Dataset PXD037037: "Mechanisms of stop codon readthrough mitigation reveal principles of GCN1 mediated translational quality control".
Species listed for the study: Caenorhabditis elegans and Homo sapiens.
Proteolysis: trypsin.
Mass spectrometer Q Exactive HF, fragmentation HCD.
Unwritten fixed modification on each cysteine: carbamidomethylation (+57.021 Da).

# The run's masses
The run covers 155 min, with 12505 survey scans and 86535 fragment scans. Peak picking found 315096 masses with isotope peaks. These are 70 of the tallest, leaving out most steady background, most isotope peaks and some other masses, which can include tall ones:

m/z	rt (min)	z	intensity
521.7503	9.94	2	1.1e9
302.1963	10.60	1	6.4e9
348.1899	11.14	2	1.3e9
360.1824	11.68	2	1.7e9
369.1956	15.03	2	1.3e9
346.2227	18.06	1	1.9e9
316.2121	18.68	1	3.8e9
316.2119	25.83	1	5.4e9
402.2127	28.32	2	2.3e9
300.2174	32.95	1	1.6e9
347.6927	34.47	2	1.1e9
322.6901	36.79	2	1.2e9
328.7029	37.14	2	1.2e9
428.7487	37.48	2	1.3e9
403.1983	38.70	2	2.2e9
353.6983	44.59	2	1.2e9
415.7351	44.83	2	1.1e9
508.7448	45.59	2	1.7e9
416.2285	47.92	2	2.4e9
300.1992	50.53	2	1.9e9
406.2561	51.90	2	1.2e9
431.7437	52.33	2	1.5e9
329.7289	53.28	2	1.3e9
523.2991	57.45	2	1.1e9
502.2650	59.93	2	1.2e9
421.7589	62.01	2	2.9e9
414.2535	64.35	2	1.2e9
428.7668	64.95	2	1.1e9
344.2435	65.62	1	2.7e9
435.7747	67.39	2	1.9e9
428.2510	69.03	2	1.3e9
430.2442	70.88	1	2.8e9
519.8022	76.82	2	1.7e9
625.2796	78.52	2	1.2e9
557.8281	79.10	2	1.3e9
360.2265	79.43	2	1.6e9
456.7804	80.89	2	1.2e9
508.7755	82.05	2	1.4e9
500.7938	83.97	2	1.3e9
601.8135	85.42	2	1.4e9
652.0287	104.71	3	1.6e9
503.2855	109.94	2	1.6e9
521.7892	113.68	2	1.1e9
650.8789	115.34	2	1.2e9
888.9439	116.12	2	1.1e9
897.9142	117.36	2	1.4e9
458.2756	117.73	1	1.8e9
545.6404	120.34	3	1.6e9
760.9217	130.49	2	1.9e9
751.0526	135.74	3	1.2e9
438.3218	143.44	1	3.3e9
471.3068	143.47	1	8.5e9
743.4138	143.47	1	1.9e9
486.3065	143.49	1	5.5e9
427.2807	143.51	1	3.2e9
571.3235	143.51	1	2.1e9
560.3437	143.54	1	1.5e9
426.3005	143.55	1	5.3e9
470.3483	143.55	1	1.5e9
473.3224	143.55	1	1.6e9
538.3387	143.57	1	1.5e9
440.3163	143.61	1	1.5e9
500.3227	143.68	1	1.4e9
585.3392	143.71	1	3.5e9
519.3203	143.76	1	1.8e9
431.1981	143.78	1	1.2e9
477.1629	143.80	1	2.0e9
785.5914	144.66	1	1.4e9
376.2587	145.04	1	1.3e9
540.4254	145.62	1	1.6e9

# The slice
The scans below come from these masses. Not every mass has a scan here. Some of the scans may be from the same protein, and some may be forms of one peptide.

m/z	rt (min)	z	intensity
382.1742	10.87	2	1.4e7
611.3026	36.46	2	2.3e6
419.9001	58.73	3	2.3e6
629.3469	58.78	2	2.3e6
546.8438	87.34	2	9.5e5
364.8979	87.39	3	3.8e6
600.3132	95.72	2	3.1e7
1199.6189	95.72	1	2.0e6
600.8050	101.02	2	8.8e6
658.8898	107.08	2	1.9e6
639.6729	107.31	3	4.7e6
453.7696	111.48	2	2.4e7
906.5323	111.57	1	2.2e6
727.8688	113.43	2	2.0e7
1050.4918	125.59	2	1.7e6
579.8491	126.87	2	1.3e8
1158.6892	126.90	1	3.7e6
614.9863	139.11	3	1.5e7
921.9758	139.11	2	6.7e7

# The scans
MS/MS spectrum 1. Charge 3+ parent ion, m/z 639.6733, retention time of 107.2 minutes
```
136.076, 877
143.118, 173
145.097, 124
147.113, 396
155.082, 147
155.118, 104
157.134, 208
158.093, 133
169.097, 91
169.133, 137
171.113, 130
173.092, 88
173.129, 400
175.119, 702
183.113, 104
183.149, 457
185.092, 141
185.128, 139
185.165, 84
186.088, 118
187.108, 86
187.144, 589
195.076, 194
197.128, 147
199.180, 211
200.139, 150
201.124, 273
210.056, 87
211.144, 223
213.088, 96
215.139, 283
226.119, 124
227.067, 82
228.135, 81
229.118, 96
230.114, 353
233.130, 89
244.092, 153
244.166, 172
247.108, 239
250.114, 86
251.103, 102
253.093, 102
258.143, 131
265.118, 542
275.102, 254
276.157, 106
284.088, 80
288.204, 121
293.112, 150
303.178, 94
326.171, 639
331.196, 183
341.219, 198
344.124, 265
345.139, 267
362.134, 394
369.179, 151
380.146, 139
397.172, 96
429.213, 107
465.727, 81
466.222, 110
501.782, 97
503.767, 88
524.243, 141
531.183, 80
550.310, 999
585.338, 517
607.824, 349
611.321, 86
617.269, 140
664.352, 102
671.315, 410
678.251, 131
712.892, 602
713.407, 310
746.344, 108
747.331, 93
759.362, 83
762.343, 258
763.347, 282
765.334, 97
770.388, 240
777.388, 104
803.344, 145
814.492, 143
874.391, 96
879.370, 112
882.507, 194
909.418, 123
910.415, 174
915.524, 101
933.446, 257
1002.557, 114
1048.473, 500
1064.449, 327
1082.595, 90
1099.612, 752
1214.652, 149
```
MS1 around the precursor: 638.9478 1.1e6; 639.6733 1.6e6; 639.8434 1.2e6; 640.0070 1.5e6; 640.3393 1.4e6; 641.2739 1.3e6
Peptide matches: {"EYSIPLDPSTTKPELAR": "99%"}
Source protein: U3 small nucleolar RNA-associated protein 13 C-terminal domain-containing protein (CELE_Y53C12B.1, O18215)
Peak identities: 136.076: imm(Y); 158.093: y1-17; 175.119: y1; 265.118: a2; 275.102: b2-18; 293.112: b2; 326.171: internal-PLD; 331.196: internal-TTK; 362.134: b3-18; 380.146: b3; 501.782: y9(2+); 550.310: y10(2+); 585.338: y5; 607.824: y11(2+); 712.892: y13(2+); 814.492: y7; 915.524: y8; 1002.557: y9; 1082.595: y10-17; 1099.612: y10; 1214.652: y11
Likely also present: TQDYVFSFDR (2+, m/z 639.29): 230.114: b2; 345.139: b3; 671.315: y5; 770.388: y6; 933.446: y7; 1048.473: y8

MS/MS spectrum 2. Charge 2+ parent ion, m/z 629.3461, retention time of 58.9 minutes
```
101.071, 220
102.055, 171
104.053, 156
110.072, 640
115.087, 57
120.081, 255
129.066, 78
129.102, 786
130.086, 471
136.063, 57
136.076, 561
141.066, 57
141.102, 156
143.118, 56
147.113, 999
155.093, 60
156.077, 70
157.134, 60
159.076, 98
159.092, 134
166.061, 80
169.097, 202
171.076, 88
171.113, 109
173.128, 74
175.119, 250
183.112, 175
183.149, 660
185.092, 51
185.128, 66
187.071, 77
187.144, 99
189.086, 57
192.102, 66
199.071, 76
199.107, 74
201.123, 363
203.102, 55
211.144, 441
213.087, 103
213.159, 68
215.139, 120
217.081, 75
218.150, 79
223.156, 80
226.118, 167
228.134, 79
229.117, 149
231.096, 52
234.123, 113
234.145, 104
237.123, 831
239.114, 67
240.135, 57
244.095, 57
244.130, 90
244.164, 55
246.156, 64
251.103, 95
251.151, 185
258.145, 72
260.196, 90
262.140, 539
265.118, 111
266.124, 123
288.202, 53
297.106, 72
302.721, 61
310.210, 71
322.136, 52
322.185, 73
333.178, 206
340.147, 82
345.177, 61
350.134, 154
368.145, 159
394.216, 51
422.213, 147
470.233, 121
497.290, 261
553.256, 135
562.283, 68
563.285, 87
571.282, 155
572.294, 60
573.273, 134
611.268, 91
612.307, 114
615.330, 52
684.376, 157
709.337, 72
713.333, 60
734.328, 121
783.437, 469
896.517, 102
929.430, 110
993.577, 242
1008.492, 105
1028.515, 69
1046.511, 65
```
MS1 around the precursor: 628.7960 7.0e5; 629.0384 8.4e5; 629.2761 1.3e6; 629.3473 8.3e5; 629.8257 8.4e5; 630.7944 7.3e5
Peptide matches: {"TYPIVITHGEK": "99%"}
Source protein: Inhibitor of nuclear factor kappa-B kinase epsilon subunit homolog 1 (ikke-1, P32742)
Peak identities: 102.055: imm(E); 110.072: imm(H); 129.102: y1-18; 130.086: y1-17; 136.076: imm(Y); 147.113: y1; 237.123: a2; 258.145: y2-18; 265.118: b2; 310.210: internal-PIV; 333.178: y3; 470.233: y4; 497.290: y9(2+); 571.282: y5; 684.376: y6; 783.437: y7; 896.517: y8; 993.577: y9

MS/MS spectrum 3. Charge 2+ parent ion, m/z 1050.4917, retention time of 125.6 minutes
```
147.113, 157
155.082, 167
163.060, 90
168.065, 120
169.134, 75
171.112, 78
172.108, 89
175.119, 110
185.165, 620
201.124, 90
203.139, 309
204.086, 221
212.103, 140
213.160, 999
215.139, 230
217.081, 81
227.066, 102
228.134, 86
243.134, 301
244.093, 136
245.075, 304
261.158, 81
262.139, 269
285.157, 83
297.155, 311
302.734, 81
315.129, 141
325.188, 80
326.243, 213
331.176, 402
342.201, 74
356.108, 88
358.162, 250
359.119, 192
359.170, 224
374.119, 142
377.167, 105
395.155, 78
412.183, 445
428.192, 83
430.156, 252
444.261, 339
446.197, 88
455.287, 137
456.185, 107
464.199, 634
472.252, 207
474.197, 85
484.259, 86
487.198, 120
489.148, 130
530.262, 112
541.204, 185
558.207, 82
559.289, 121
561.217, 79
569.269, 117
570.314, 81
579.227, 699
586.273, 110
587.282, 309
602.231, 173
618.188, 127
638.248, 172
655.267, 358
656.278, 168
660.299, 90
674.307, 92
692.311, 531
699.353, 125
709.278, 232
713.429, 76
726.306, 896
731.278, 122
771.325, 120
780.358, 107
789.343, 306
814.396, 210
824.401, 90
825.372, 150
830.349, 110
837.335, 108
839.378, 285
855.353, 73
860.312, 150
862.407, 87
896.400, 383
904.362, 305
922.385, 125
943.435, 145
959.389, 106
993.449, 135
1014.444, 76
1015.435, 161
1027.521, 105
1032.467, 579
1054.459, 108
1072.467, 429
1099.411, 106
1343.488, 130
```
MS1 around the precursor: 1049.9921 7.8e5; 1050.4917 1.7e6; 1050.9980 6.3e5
Peptide matches: {"LVLEDEDEEPAQDENAVLA isolated at M+1": "99%"}
Source protein: Sensory neuron membrane protein 2 (scav-3, Q9XTT3)
Peak identities: 185.165: a2; 203.139: y2; 213.160: b2; 326.243: b3; 455.287: b4; 570.314: b5; 699.353: b6; 814.396: b7; 943.435: b8; 1027.521: y10; 1054.459: b9-18; 1072.467: b9

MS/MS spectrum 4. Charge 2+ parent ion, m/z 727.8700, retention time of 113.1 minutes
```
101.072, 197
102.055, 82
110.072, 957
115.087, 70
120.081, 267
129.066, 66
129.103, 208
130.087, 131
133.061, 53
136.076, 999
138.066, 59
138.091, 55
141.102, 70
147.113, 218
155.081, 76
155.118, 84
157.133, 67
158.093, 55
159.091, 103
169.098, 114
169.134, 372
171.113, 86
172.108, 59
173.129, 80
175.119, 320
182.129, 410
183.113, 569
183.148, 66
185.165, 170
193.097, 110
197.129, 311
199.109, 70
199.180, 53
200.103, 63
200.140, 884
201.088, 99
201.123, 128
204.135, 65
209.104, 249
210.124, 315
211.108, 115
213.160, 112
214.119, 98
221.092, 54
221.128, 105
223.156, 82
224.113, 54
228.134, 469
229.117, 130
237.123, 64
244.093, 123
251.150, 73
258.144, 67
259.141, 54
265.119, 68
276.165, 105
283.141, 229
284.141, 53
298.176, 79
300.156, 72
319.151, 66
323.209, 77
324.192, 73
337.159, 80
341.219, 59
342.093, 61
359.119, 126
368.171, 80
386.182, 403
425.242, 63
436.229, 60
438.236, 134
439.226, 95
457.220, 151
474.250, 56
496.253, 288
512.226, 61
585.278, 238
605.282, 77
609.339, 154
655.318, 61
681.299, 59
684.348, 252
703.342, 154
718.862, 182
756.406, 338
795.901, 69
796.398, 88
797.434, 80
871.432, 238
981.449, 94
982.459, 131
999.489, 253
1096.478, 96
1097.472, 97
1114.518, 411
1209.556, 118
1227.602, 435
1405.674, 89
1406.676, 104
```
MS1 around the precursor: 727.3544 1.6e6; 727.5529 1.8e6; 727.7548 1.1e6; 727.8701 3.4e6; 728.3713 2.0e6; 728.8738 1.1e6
Peptide matches: {"QVIDQDFLGYTR": "99%"}
Source protein: Sensory neuron membrane protein 2 (scav-3, Q9XTT3)
Peak identities: 101.072: a1; 120.081: imm(F); 136.076: imm(Y); 158.093: y1-17; 171.113: internal-LG; 175.119: y1; 185.165: internal-VI-28; 193.097: internal-GY-28; 200.140: a2; 201.123: internal-ID-28; 210.124: b2-18; 211.108: b2-17; 213.160: internal-VI; 221.092: internal-GY; 228.134: b2; 229.117: internal-ID; 237.123: internal-YT-28; 244.093: internal-DQ; 259.141: y2-17; 265.119: internal-YT; 276.165: y2; 323.209: b3-18; 324.192: b3-17; 341.219: b3; 359.119: internal-DQD; 438.236: b4-18; 439.226: y3; 496.253: y4; 609.339: y5; 718.862: precursor-18(2+); 756.406: y6; 871.432: y7; 982.459: y8-17; 999.489: y8; 1114.518: y9; 1227.602: y10

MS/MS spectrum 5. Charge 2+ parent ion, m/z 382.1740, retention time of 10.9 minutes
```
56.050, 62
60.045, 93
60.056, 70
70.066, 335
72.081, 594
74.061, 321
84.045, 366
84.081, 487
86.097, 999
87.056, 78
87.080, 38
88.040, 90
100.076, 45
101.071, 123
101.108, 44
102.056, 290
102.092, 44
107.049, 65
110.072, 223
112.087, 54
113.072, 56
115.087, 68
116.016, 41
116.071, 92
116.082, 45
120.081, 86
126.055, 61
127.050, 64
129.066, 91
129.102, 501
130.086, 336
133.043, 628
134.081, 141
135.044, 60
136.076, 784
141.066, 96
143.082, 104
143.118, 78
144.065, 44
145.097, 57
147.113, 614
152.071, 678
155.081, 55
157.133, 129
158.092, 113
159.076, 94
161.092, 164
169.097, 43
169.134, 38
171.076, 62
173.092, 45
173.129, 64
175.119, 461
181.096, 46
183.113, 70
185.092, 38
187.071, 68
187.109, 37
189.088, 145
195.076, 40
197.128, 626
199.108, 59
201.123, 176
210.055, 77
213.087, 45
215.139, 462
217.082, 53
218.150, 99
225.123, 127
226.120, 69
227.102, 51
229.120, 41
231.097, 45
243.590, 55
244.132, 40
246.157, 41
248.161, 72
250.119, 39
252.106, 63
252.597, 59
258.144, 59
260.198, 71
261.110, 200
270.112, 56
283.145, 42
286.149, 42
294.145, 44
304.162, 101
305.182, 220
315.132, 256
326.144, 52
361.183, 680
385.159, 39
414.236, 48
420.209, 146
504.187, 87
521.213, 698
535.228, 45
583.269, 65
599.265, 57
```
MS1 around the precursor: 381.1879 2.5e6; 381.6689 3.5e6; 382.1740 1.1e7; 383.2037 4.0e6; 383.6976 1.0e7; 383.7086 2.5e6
Peptide matches: none found

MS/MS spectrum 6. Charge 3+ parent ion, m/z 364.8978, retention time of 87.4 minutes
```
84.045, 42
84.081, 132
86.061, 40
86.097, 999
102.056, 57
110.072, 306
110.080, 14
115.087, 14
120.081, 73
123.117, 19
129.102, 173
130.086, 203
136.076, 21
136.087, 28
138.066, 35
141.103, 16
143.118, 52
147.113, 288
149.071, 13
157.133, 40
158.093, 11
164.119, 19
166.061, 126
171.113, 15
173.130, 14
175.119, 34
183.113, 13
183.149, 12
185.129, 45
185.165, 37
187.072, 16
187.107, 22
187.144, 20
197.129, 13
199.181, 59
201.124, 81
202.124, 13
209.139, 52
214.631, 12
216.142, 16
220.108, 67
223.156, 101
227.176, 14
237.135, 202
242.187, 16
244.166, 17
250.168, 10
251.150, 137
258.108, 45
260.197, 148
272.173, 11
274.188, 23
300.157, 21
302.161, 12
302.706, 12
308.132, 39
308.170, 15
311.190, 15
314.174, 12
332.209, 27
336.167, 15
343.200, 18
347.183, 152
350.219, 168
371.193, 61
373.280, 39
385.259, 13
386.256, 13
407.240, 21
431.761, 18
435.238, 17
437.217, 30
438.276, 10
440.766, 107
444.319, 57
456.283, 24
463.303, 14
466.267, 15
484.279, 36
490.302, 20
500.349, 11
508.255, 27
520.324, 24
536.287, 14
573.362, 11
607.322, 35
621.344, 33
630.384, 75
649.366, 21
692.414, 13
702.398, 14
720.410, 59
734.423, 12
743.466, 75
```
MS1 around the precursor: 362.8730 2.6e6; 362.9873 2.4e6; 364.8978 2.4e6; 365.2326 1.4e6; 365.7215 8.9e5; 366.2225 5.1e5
Peptide matches: {"LVHLGEALIK": "99%"}
Source protein: DH domain-containing protein (rhgf-3, A0A0K3AQN0)
Peak identities: 84.045: imm(E-18); 84.081: imm(K-17); 86.097: imm(L/I); 102.056: imm(E); 110.072: imm(H); 129.102: y1-18; 130.086: y1-17; 143.118: internal-LG-28; 147.113: y1; 157.133: internal-AL-28; 171.113: internal-LG; 185.129: internal-AL; 185.165: a2; 187.072: internal-GE; 187.144: y3(2+); 199.181: internal-LI-28; 209.139: internal-VH-28; 223.156: internal-HL-28; 227.176: internal-LI; 237.135: internal-VH; 242.187: y2-18; 251.150: internal-HL; 258.108: internal-GEA; 260.197: y2; 300.157: internal-LGE; 308.170: internal-HLG; 314.174: internal-EAL; 332.209: b3-18; 350.219: b3; 371.193: internal-LGEA; 373.280: y3; 407.240: internal-VHLG; 431.761: y8-18(2+); 437.217: internal-HLGE; 440.766: y8(2+); 444.319: y4; 463.303: b4; 490.302: y9(2+); 520.324: b5; 573.362: y5; 630.384: y6; 649.366: b6; 692.414: a7; 702.398: b7-18; 720.410: b7; 743.466: y7

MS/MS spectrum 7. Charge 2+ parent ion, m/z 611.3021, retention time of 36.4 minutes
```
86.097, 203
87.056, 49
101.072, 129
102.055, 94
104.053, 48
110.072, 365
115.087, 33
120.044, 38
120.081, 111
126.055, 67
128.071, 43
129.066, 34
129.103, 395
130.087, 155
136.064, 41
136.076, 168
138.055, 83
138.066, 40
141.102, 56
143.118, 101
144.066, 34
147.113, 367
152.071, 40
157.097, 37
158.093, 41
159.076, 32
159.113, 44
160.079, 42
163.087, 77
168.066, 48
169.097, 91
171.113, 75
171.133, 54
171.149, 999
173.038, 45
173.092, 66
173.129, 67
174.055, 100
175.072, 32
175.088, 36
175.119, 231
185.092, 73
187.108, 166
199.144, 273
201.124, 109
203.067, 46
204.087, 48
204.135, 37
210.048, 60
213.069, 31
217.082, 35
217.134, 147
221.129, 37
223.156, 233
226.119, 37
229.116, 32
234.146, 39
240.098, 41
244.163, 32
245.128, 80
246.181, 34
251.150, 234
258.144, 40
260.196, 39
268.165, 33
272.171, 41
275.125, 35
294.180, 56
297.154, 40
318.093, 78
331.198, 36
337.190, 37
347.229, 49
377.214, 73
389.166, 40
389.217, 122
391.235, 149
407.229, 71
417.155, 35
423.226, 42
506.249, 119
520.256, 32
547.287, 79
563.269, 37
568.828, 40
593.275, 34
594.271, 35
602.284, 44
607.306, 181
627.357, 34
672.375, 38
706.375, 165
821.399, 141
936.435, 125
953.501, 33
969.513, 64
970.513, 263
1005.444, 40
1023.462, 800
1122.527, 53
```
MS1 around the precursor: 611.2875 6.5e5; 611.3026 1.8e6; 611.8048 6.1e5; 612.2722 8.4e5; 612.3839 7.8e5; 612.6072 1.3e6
Peptide matches: {"VVSDDVTETTR": "99%"}
Source protein: DH domain-containing protein (rhgf-3, A0A0K3AQN0)
Peak identities: 102.055: imm(E); 158.093: y1-17; 171.149: a2; 175.119: y1; 199.144: b2; 268.165: b3-18; 318.093: internal-SDD; 377.214: y3; 607.306: y5; 706.375: y6; 821.399: y7; 936.435: y8; 1005.444: y9-18; 1023.462: y9; 1122.527: y10

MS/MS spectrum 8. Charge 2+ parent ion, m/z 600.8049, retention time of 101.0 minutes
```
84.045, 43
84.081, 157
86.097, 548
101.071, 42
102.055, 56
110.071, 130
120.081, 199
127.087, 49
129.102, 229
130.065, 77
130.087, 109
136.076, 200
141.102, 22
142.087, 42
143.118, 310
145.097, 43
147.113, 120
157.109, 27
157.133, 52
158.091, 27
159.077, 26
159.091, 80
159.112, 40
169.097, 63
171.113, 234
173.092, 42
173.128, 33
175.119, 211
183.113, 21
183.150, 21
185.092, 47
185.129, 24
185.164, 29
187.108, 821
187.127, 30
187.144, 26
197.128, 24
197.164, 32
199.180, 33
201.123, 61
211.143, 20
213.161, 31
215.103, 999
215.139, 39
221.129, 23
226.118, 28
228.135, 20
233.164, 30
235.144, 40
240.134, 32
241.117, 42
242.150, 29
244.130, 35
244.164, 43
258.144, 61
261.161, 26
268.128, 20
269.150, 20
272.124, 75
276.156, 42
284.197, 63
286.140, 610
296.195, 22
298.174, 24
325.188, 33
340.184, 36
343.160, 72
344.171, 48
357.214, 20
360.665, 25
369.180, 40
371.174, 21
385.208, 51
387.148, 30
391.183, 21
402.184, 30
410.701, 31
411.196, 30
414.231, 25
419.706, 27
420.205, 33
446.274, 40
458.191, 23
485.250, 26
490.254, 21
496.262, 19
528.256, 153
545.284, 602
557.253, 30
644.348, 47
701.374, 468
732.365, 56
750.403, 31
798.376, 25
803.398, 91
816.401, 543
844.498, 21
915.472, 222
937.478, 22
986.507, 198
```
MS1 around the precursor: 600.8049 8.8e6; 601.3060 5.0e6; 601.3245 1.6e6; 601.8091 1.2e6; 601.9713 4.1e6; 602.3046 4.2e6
Peptide matches: {"DVAVN(deam)GVPSWR": "99%"}
Source protein: Sensory neuron membrane protein 2 (scav-3, Q9XTT3)
Peak identities: 143.118: internal-VA-28; 157.109: y1-18; 158.091: y1-17; 159.091: imm(W); 171.113: internal-VA; 175.119: y1; 185.092: internal-PS; 187.108: a2; 197.128: internal-VP; 215.103: b2; 258.144: a3; 268.128: b3-18; 272.124: internal-VN(deam)G; 286.140: b3; 343.160: internal-AVN(deam)G; 344.171: y2-17; 357.214: a4; 369.180: internal-N(deam)GVP; 371.174: internal-PSW; 385.208: b4; 528.256: y4-17; 545.284: y4; 557.253: b6; 644.348: y5; 701.374: y6; 816.401: y7; 915.472: y8; 986.507: y9

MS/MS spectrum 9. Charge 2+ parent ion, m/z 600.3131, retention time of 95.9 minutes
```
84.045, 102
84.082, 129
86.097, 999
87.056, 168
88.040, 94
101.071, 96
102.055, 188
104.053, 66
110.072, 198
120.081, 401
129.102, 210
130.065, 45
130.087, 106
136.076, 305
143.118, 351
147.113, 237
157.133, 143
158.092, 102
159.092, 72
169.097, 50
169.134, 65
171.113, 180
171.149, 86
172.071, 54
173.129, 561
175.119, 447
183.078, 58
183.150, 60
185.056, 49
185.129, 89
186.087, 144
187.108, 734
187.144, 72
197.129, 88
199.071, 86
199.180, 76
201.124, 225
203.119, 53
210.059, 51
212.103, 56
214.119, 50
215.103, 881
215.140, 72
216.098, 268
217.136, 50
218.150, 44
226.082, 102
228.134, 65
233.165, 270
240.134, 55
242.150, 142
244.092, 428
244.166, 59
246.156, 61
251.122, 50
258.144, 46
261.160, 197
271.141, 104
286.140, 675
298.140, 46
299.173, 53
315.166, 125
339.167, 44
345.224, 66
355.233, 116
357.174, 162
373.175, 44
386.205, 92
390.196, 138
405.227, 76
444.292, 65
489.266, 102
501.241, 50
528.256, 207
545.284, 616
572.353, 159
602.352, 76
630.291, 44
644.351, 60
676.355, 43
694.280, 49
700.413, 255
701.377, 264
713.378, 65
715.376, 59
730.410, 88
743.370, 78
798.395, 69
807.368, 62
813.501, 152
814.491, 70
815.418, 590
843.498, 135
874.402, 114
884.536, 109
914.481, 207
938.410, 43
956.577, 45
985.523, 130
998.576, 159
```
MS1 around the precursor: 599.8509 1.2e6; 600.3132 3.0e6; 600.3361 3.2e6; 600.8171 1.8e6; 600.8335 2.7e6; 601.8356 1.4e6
Compared with scan 8, the neutral mass is about 0.98 Da lighter. Recurring here: scan 8's b2, b3, y1, y4, y5 and y6. Shifted by that mass: scan 8's y7 to 815.418, y8 to 914.481, y9 to 985.523.
Peptide matches: {"DVAVNGVPSWR": "99%"}
Source protein: Sensory neuron membrane protein 2 (scav-3, Q9XTT3)
Peak identities: 87.056: imm(N); 88.040: a1; 158.092: y1-17; 159.092: imm(W); 175.119: y1; 187.108: a2; 215.103: b2; 258.144: a3; 271.141: internal-VNG; 286.140: b3; 528.256: y4-17; 545.284: y4; 644.351: y5; 701.377: y6; 798.395: y7-17; 815.418: y7; 914.481: y8; 985.523: y9
Likely also present: SLNALQQVVAR (2+, m/z 599.85): 201.124: b2; 246.156: y2; 315.166: b3; 345.224: y3; 386.205: b4; 444.292: y4; 572.353: y5; 700.413: y6; 884.536: y8; 998.576: y9

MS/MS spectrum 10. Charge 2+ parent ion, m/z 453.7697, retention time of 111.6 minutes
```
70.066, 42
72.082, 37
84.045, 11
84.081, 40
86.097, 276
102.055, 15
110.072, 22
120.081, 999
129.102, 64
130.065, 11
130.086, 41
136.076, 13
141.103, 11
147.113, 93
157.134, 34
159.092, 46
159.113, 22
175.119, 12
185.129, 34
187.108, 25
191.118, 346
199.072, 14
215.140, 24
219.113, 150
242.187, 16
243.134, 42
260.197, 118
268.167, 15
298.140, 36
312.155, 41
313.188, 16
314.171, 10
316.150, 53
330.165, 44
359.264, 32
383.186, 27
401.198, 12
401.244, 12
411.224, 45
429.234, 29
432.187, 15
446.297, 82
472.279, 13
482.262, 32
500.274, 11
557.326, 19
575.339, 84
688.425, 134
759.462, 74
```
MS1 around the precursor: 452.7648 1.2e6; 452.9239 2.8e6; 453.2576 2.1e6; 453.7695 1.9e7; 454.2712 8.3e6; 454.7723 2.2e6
Peptide matches: {"FAIESVLK": "99%"}
Source protein: Sensory neuron membrane protein 2 (scav-3, Q9XTT3)
Peak identities: 72.082: imm(V); 84.045: imm(E-18); 84.081: imm(K-17); 86.097: imm(L/I); 102.055: imm(E); 120.081: imm(F); 129.102: y1-18; 130.086: y1-17; 147.113: y1; 157.134: internal-AI-28; 159.113: internal-SV-28; 185.129: internal-AI; 187.108: internal-SV; 191.118: a2; 215.140: y4-17(2+); 219.113: b2; 242.187: y2-18; 243.134: internal-IE; 260.197: y2; 298.140: internal-ESV-18; 312.155: internal-IES-18; 314.171: internal-AIE; 316.150: internal-ESV; 330.165: internal-IES; 359.264: y3; 429.234: internal-IESV; 446.297: y4; 557.326: y5-18; 575.339: y5; 688.425: y6; 759.462: y7

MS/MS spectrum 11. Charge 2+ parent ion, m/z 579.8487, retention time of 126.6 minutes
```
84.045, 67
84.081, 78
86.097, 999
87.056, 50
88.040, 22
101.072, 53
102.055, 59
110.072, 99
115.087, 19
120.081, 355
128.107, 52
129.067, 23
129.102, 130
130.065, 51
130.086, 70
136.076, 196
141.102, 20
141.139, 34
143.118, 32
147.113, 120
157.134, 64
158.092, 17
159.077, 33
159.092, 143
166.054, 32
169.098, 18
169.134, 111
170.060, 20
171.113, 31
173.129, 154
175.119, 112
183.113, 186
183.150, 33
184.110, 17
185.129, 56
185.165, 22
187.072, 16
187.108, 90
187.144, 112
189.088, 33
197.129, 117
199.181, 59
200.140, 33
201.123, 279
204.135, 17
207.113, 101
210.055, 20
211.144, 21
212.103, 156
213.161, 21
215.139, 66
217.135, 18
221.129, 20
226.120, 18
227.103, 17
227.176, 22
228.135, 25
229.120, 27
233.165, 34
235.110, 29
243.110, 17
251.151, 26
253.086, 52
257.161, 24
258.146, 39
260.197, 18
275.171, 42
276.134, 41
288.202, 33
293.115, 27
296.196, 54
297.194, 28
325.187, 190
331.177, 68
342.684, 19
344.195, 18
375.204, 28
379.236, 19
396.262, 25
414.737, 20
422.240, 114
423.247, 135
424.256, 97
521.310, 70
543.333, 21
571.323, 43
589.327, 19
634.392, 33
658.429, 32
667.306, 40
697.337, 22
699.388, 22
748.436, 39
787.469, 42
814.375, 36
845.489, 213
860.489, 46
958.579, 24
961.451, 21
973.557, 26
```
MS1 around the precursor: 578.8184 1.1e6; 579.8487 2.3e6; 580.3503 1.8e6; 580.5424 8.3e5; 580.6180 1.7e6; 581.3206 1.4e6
Peptide matches: {"VTIPNIVFQK": "99%"}
Source protein: Sensory neuron membrane protein 2 (scav-3, Q9XTT3)
Peak identities: 84.045: imm(Q-17); 84.081: imm(K-17); 86.097: imm(L/I); 87.056: imm(N); 101.072: imm(Q); 120.081: imm(F); 129.102: y1-18; 130.086: y1-17; 147.113: y1; 173.129: a2; 183.113: b2-18; 183.150: internal-IP-28; 184.110: internal-PN-28; 185.165: internal-IV-28; 187.144: internal-TI-28; 197.129: internal-TI-18; 200.140: internal-NI-28; 201.123: b2; 211.144: internal-IP; 212.103: internal-PN; 213.161: internal-IV; 215.139: internal-TI; 228.135: internal-NI; 257.161: y2-18; 258.146: y2-17; 275.171: y2; 276.134: internal-FQ; 296.196: b3-18; 325.187: internal-IPN; 375.204: internal-VFQ; 414.737: y7-17(2+); 422.240: y3; 423.247: y7(2+); 424.256: internal-PNIV; 521.310: y4; 571.323: internal-PNIVF; 634.392: y5; 699.388: internal-PNIVFQ; 748.436: y6; 845.489: y7; 958.579: y8

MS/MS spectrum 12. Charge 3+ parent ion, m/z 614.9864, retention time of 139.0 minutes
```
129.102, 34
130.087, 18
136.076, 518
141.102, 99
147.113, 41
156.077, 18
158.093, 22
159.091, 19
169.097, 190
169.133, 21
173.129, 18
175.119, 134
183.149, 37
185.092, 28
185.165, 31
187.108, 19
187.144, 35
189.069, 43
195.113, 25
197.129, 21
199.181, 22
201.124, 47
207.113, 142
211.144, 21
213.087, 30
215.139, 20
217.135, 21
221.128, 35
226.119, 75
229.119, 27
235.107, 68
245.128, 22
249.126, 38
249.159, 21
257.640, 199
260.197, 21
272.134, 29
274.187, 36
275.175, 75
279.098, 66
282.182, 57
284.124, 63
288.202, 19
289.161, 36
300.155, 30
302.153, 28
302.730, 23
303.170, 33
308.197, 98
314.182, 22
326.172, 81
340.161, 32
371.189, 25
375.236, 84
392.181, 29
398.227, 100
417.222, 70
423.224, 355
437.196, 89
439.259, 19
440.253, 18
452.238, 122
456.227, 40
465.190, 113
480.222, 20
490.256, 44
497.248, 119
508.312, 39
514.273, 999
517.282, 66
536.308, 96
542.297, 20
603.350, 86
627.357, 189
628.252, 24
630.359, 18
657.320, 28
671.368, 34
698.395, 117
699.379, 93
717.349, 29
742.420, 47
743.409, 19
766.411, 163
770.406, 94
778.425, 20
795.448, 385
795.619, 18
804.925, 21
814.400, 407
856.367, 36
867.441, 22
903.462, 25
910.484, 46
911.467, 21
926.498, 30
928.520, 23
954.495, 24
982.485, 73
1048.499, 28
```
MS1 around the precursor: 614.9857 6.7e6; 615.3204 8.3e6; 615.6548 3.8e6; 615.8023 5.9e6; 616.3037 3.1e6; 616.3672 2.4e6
Peptide matches: {"YAPPLDLYDPALPQNR": "99%"}
Source protein: Sensory neuron membrane protein 2 (scav-3, Q9XTT3)
Peak identities: 136.076: imm(Y); 141.102: internal-AP-28; 158.093: y1-17; 169.097: internal-AP; 175.119: y1; 183.149: internal-PL-28; 185.092: internal-DP-28; 195.113: internal-PP; 201.124: internal-LD-28; 207.113: a2; 211.144: internal-PL; 213.087: internal-DP; 226.119: internal-PQ; 229.119: internal-LD; 235.107: b2; 249.126: y4-17(2+); 257.640: y4(2+); 272.134: y2-17; 279.098: internal-YD; 282.182: internal-PAL; 284.124: internal-DPA; 289.161: y2; 308.197: internal-PPL; 314.182: y5(2+); 326.172: internal-PLD; 340.161: internal-PQN; 392.181: internal-DLY; 398.227: y7(2+); 417.222: y3; 423.224: internal-PPLD; 439.259: internal-PLDL; 497.248: y4-17; 514.273: y4; 536.308: internal-PPLDL; 542.297: b5; 627.357: y5; 657.320: b6; 698.395: y6; 717.349: internal-PLDLYD; 770.406: b7; 778.425: y7-17; 795.448: y7; 804.925: y14(2+); 1048.499: b9

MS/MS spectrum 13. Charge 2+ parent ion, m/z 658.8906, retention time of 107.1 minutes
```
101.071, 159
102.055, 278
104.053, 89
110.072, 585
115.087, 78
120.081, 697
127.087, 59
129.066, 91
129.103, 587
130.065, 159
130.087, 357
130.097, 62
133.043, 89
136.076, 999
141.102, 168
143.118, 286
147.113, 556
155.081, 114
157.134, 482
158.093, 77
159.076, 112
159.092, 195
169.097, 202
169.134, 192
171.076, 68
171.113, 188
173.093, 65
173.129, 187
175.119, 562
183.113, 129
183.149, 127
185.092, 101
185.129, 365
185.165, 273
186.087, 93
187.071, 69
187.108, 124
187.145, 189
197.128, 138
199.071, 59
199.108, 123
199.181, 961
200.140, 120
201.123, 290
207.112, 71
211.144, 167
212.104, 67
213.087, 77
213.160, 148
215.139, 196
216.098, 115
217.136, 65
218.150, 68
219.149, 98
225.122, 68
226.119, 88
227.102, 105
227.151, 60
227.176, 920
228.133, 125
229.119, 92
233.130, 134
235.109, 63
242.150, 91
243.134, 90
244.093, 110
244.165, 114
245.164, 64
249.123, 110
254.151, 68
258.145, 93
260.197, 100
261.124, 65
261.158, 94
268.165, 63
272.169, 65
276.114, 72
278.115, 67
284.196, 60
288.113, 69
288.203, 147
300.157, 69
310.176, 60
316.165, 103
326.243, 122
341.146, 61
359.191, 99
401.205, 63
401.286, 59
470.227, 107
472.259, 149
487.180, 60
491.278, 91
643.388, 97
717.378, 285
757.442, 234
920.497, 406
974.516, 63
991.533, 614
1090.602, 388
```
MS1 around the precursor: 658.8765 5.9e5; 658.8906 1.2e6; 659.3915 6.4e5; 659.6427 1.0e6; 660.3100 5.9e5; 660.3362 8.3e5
Peptide matches: {"LLVAYNNQIIR": "99%"}
Source protein: U3 small nucleolar RNA-associated protein 13 C-terminal domain-containing protein (CELE_Y53C12B.1, O18215)
Peak identities: 101.071: imm(Q); 136.076: imm(Y); 158.093: y1-17; 175.119: y1; 199.181: a2; 227.176: b2; 284.196: internal-LVA; 288.203: y2; 326.243: b3; 401.286: y3; 643.388: y5; 920.497: y7; 991.533: y8; 1090.602: y9

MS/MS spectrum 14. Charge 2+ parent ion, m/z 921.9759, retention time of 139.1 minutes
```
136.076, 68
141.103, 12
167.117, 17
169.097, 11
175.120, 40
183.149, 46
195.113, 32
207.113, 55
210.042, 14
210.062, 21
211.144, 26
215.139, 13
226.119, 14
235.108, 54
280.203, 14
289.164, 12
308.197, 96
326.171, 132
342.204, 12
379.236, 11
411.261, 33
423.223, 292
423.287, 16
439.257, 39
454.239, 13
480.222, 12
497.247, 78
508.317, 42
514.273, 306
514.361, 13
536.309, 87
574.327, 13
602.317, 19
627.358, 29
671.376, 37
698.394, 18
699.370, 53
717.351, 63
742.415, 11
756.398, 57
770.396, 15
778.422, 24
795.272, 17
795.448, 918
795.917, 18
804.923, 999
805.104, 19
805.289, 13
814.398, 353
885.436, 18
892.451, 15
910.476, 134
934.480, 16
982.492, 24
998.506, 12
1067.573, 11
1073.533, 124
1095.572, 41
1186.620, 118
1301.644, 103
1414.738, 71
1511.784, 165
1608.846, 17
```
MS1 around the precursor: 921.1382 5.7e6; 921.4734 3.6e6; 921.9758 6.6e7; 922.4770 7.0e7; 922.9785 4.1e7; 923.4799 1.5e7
Same neutral mass as scan 12, in a different charge state and at about the same time. Recurring here: scan 12's b2, y1, y2, y4, y5, y6, y7 and y14(2+).
Peptide matches: {"YAPPLDLYDPALPQNR": "99%"}
Source protein: Sensory neuron membrane protein 2 (scav-3, Q9XTT3)
Peak identities: 136.076: imm(Y); 141.103: internal-AP-28; 167.117: internal-PP-28; 169.097: internal-AP; 175.120: y1; 183.149: internal-PL-28; 195.113: internal-PP; 207.113: a2; 211.144: internal-PL; 226.119: internal-PQ; 235.108: b2; 289.164: y2; 308.197: internal-PPL; 326.171: internal-PLD; 342.204: internal-LDL; 379.236: internal-APPL; 423.223: internal-PPLD; 439.257: internal-PLDL; 497.247: y4-17; 514.273: y4; 536.309: internal-PPLDL; 602.317: internal-PLDLY; 627.358: y5; 698.394: y6; 699.370: internal-PPLDLY; 756.398: y13(2+); 778.422: y7-17; 795.448: y7; 795.917: y14-18(2+); 804.923: y14(2+); 910.476: y8; 1073.533: y9; 1186.620: y10; 1301.644: y11; 1414.738: y12; 1511.784: y13; 1608.846: y14

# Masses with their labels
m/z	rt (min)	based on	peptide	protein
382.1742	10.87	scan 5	no label	-
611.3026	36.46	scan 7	VVSDDVTETTR	rhgf-3
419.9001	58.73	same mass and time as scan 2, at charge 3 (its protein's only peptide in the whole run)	TYPIVITHGEK	ikke-1 (rests on one peptide)
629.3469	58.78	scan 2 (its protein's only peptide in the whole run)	TYPIVITHGEK	ikke-1 (rests on one peptide)
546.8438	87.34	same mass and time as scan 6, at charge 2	LVHLGEALIK	rhgf-3
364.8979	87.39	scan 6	LVHLGEALIK	rhgf-3
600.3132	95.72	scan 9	DVAVNGVPSWR	scav-3
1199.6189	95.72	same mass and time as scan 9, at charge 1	DVAVNGVPSWR	scav-3
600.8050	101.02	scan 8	DVAVN(deam)GVPSWR	scav-3
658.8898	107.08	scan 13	LLVAYNNQIIR	U3 small nucleolar RNA-associated protein 13 C-terminal domain-containing protein (O18215)
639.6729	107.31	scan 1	EYSIPLDPSTTKPELAR	U3 small nucleolar RNA-associated protein 13 C-terminal domain-containing protein (O18215)
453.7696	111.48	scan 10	FAIESVLK	scav-3
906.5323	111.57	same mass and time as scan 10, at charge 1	FAIESVLK	scav-3
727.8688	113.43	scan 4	QVIDQDFLGYTR	scav-3
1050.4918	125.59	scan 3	LVLEDEDEEPAQDENAVLA isolated at M+1	scav-3
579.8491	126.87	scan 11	VTIPNIVFQK	scav-3
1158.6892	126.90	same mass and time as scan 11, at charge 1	VTIPNIVFQK	scav-3
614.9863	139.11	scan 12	YAPPLDLYDPALPQNR	scav-3
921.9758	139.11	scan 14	YAPPLDLYDPALPQNR	scav-3

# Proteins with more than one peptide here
- Scans 1 and 13: 2 peptides of U3 small nucleolar RNA-associated protein 13 C-terminal domain-containing protein (CELE_Y53C12B.1, O18215). These scans cover residues 75-102 of its 793 residues.
- Scans 3, 4, 8, 9, 10, 11, 12 and 14: 6 peptides of Sensory neuron membrane protein 2 (scav-3, Q9XTT3). These scans cover residues 39-50, 147-156, 172-179, 313-339 and 516-534 of its 534 residues.
- Scans 6 and 7: 2 peptides of DH domain-containing protein (rhgf-3, A0A0K3AQN0). These scans cover residues 348-358 and 1099-1108 of its 1619 residues.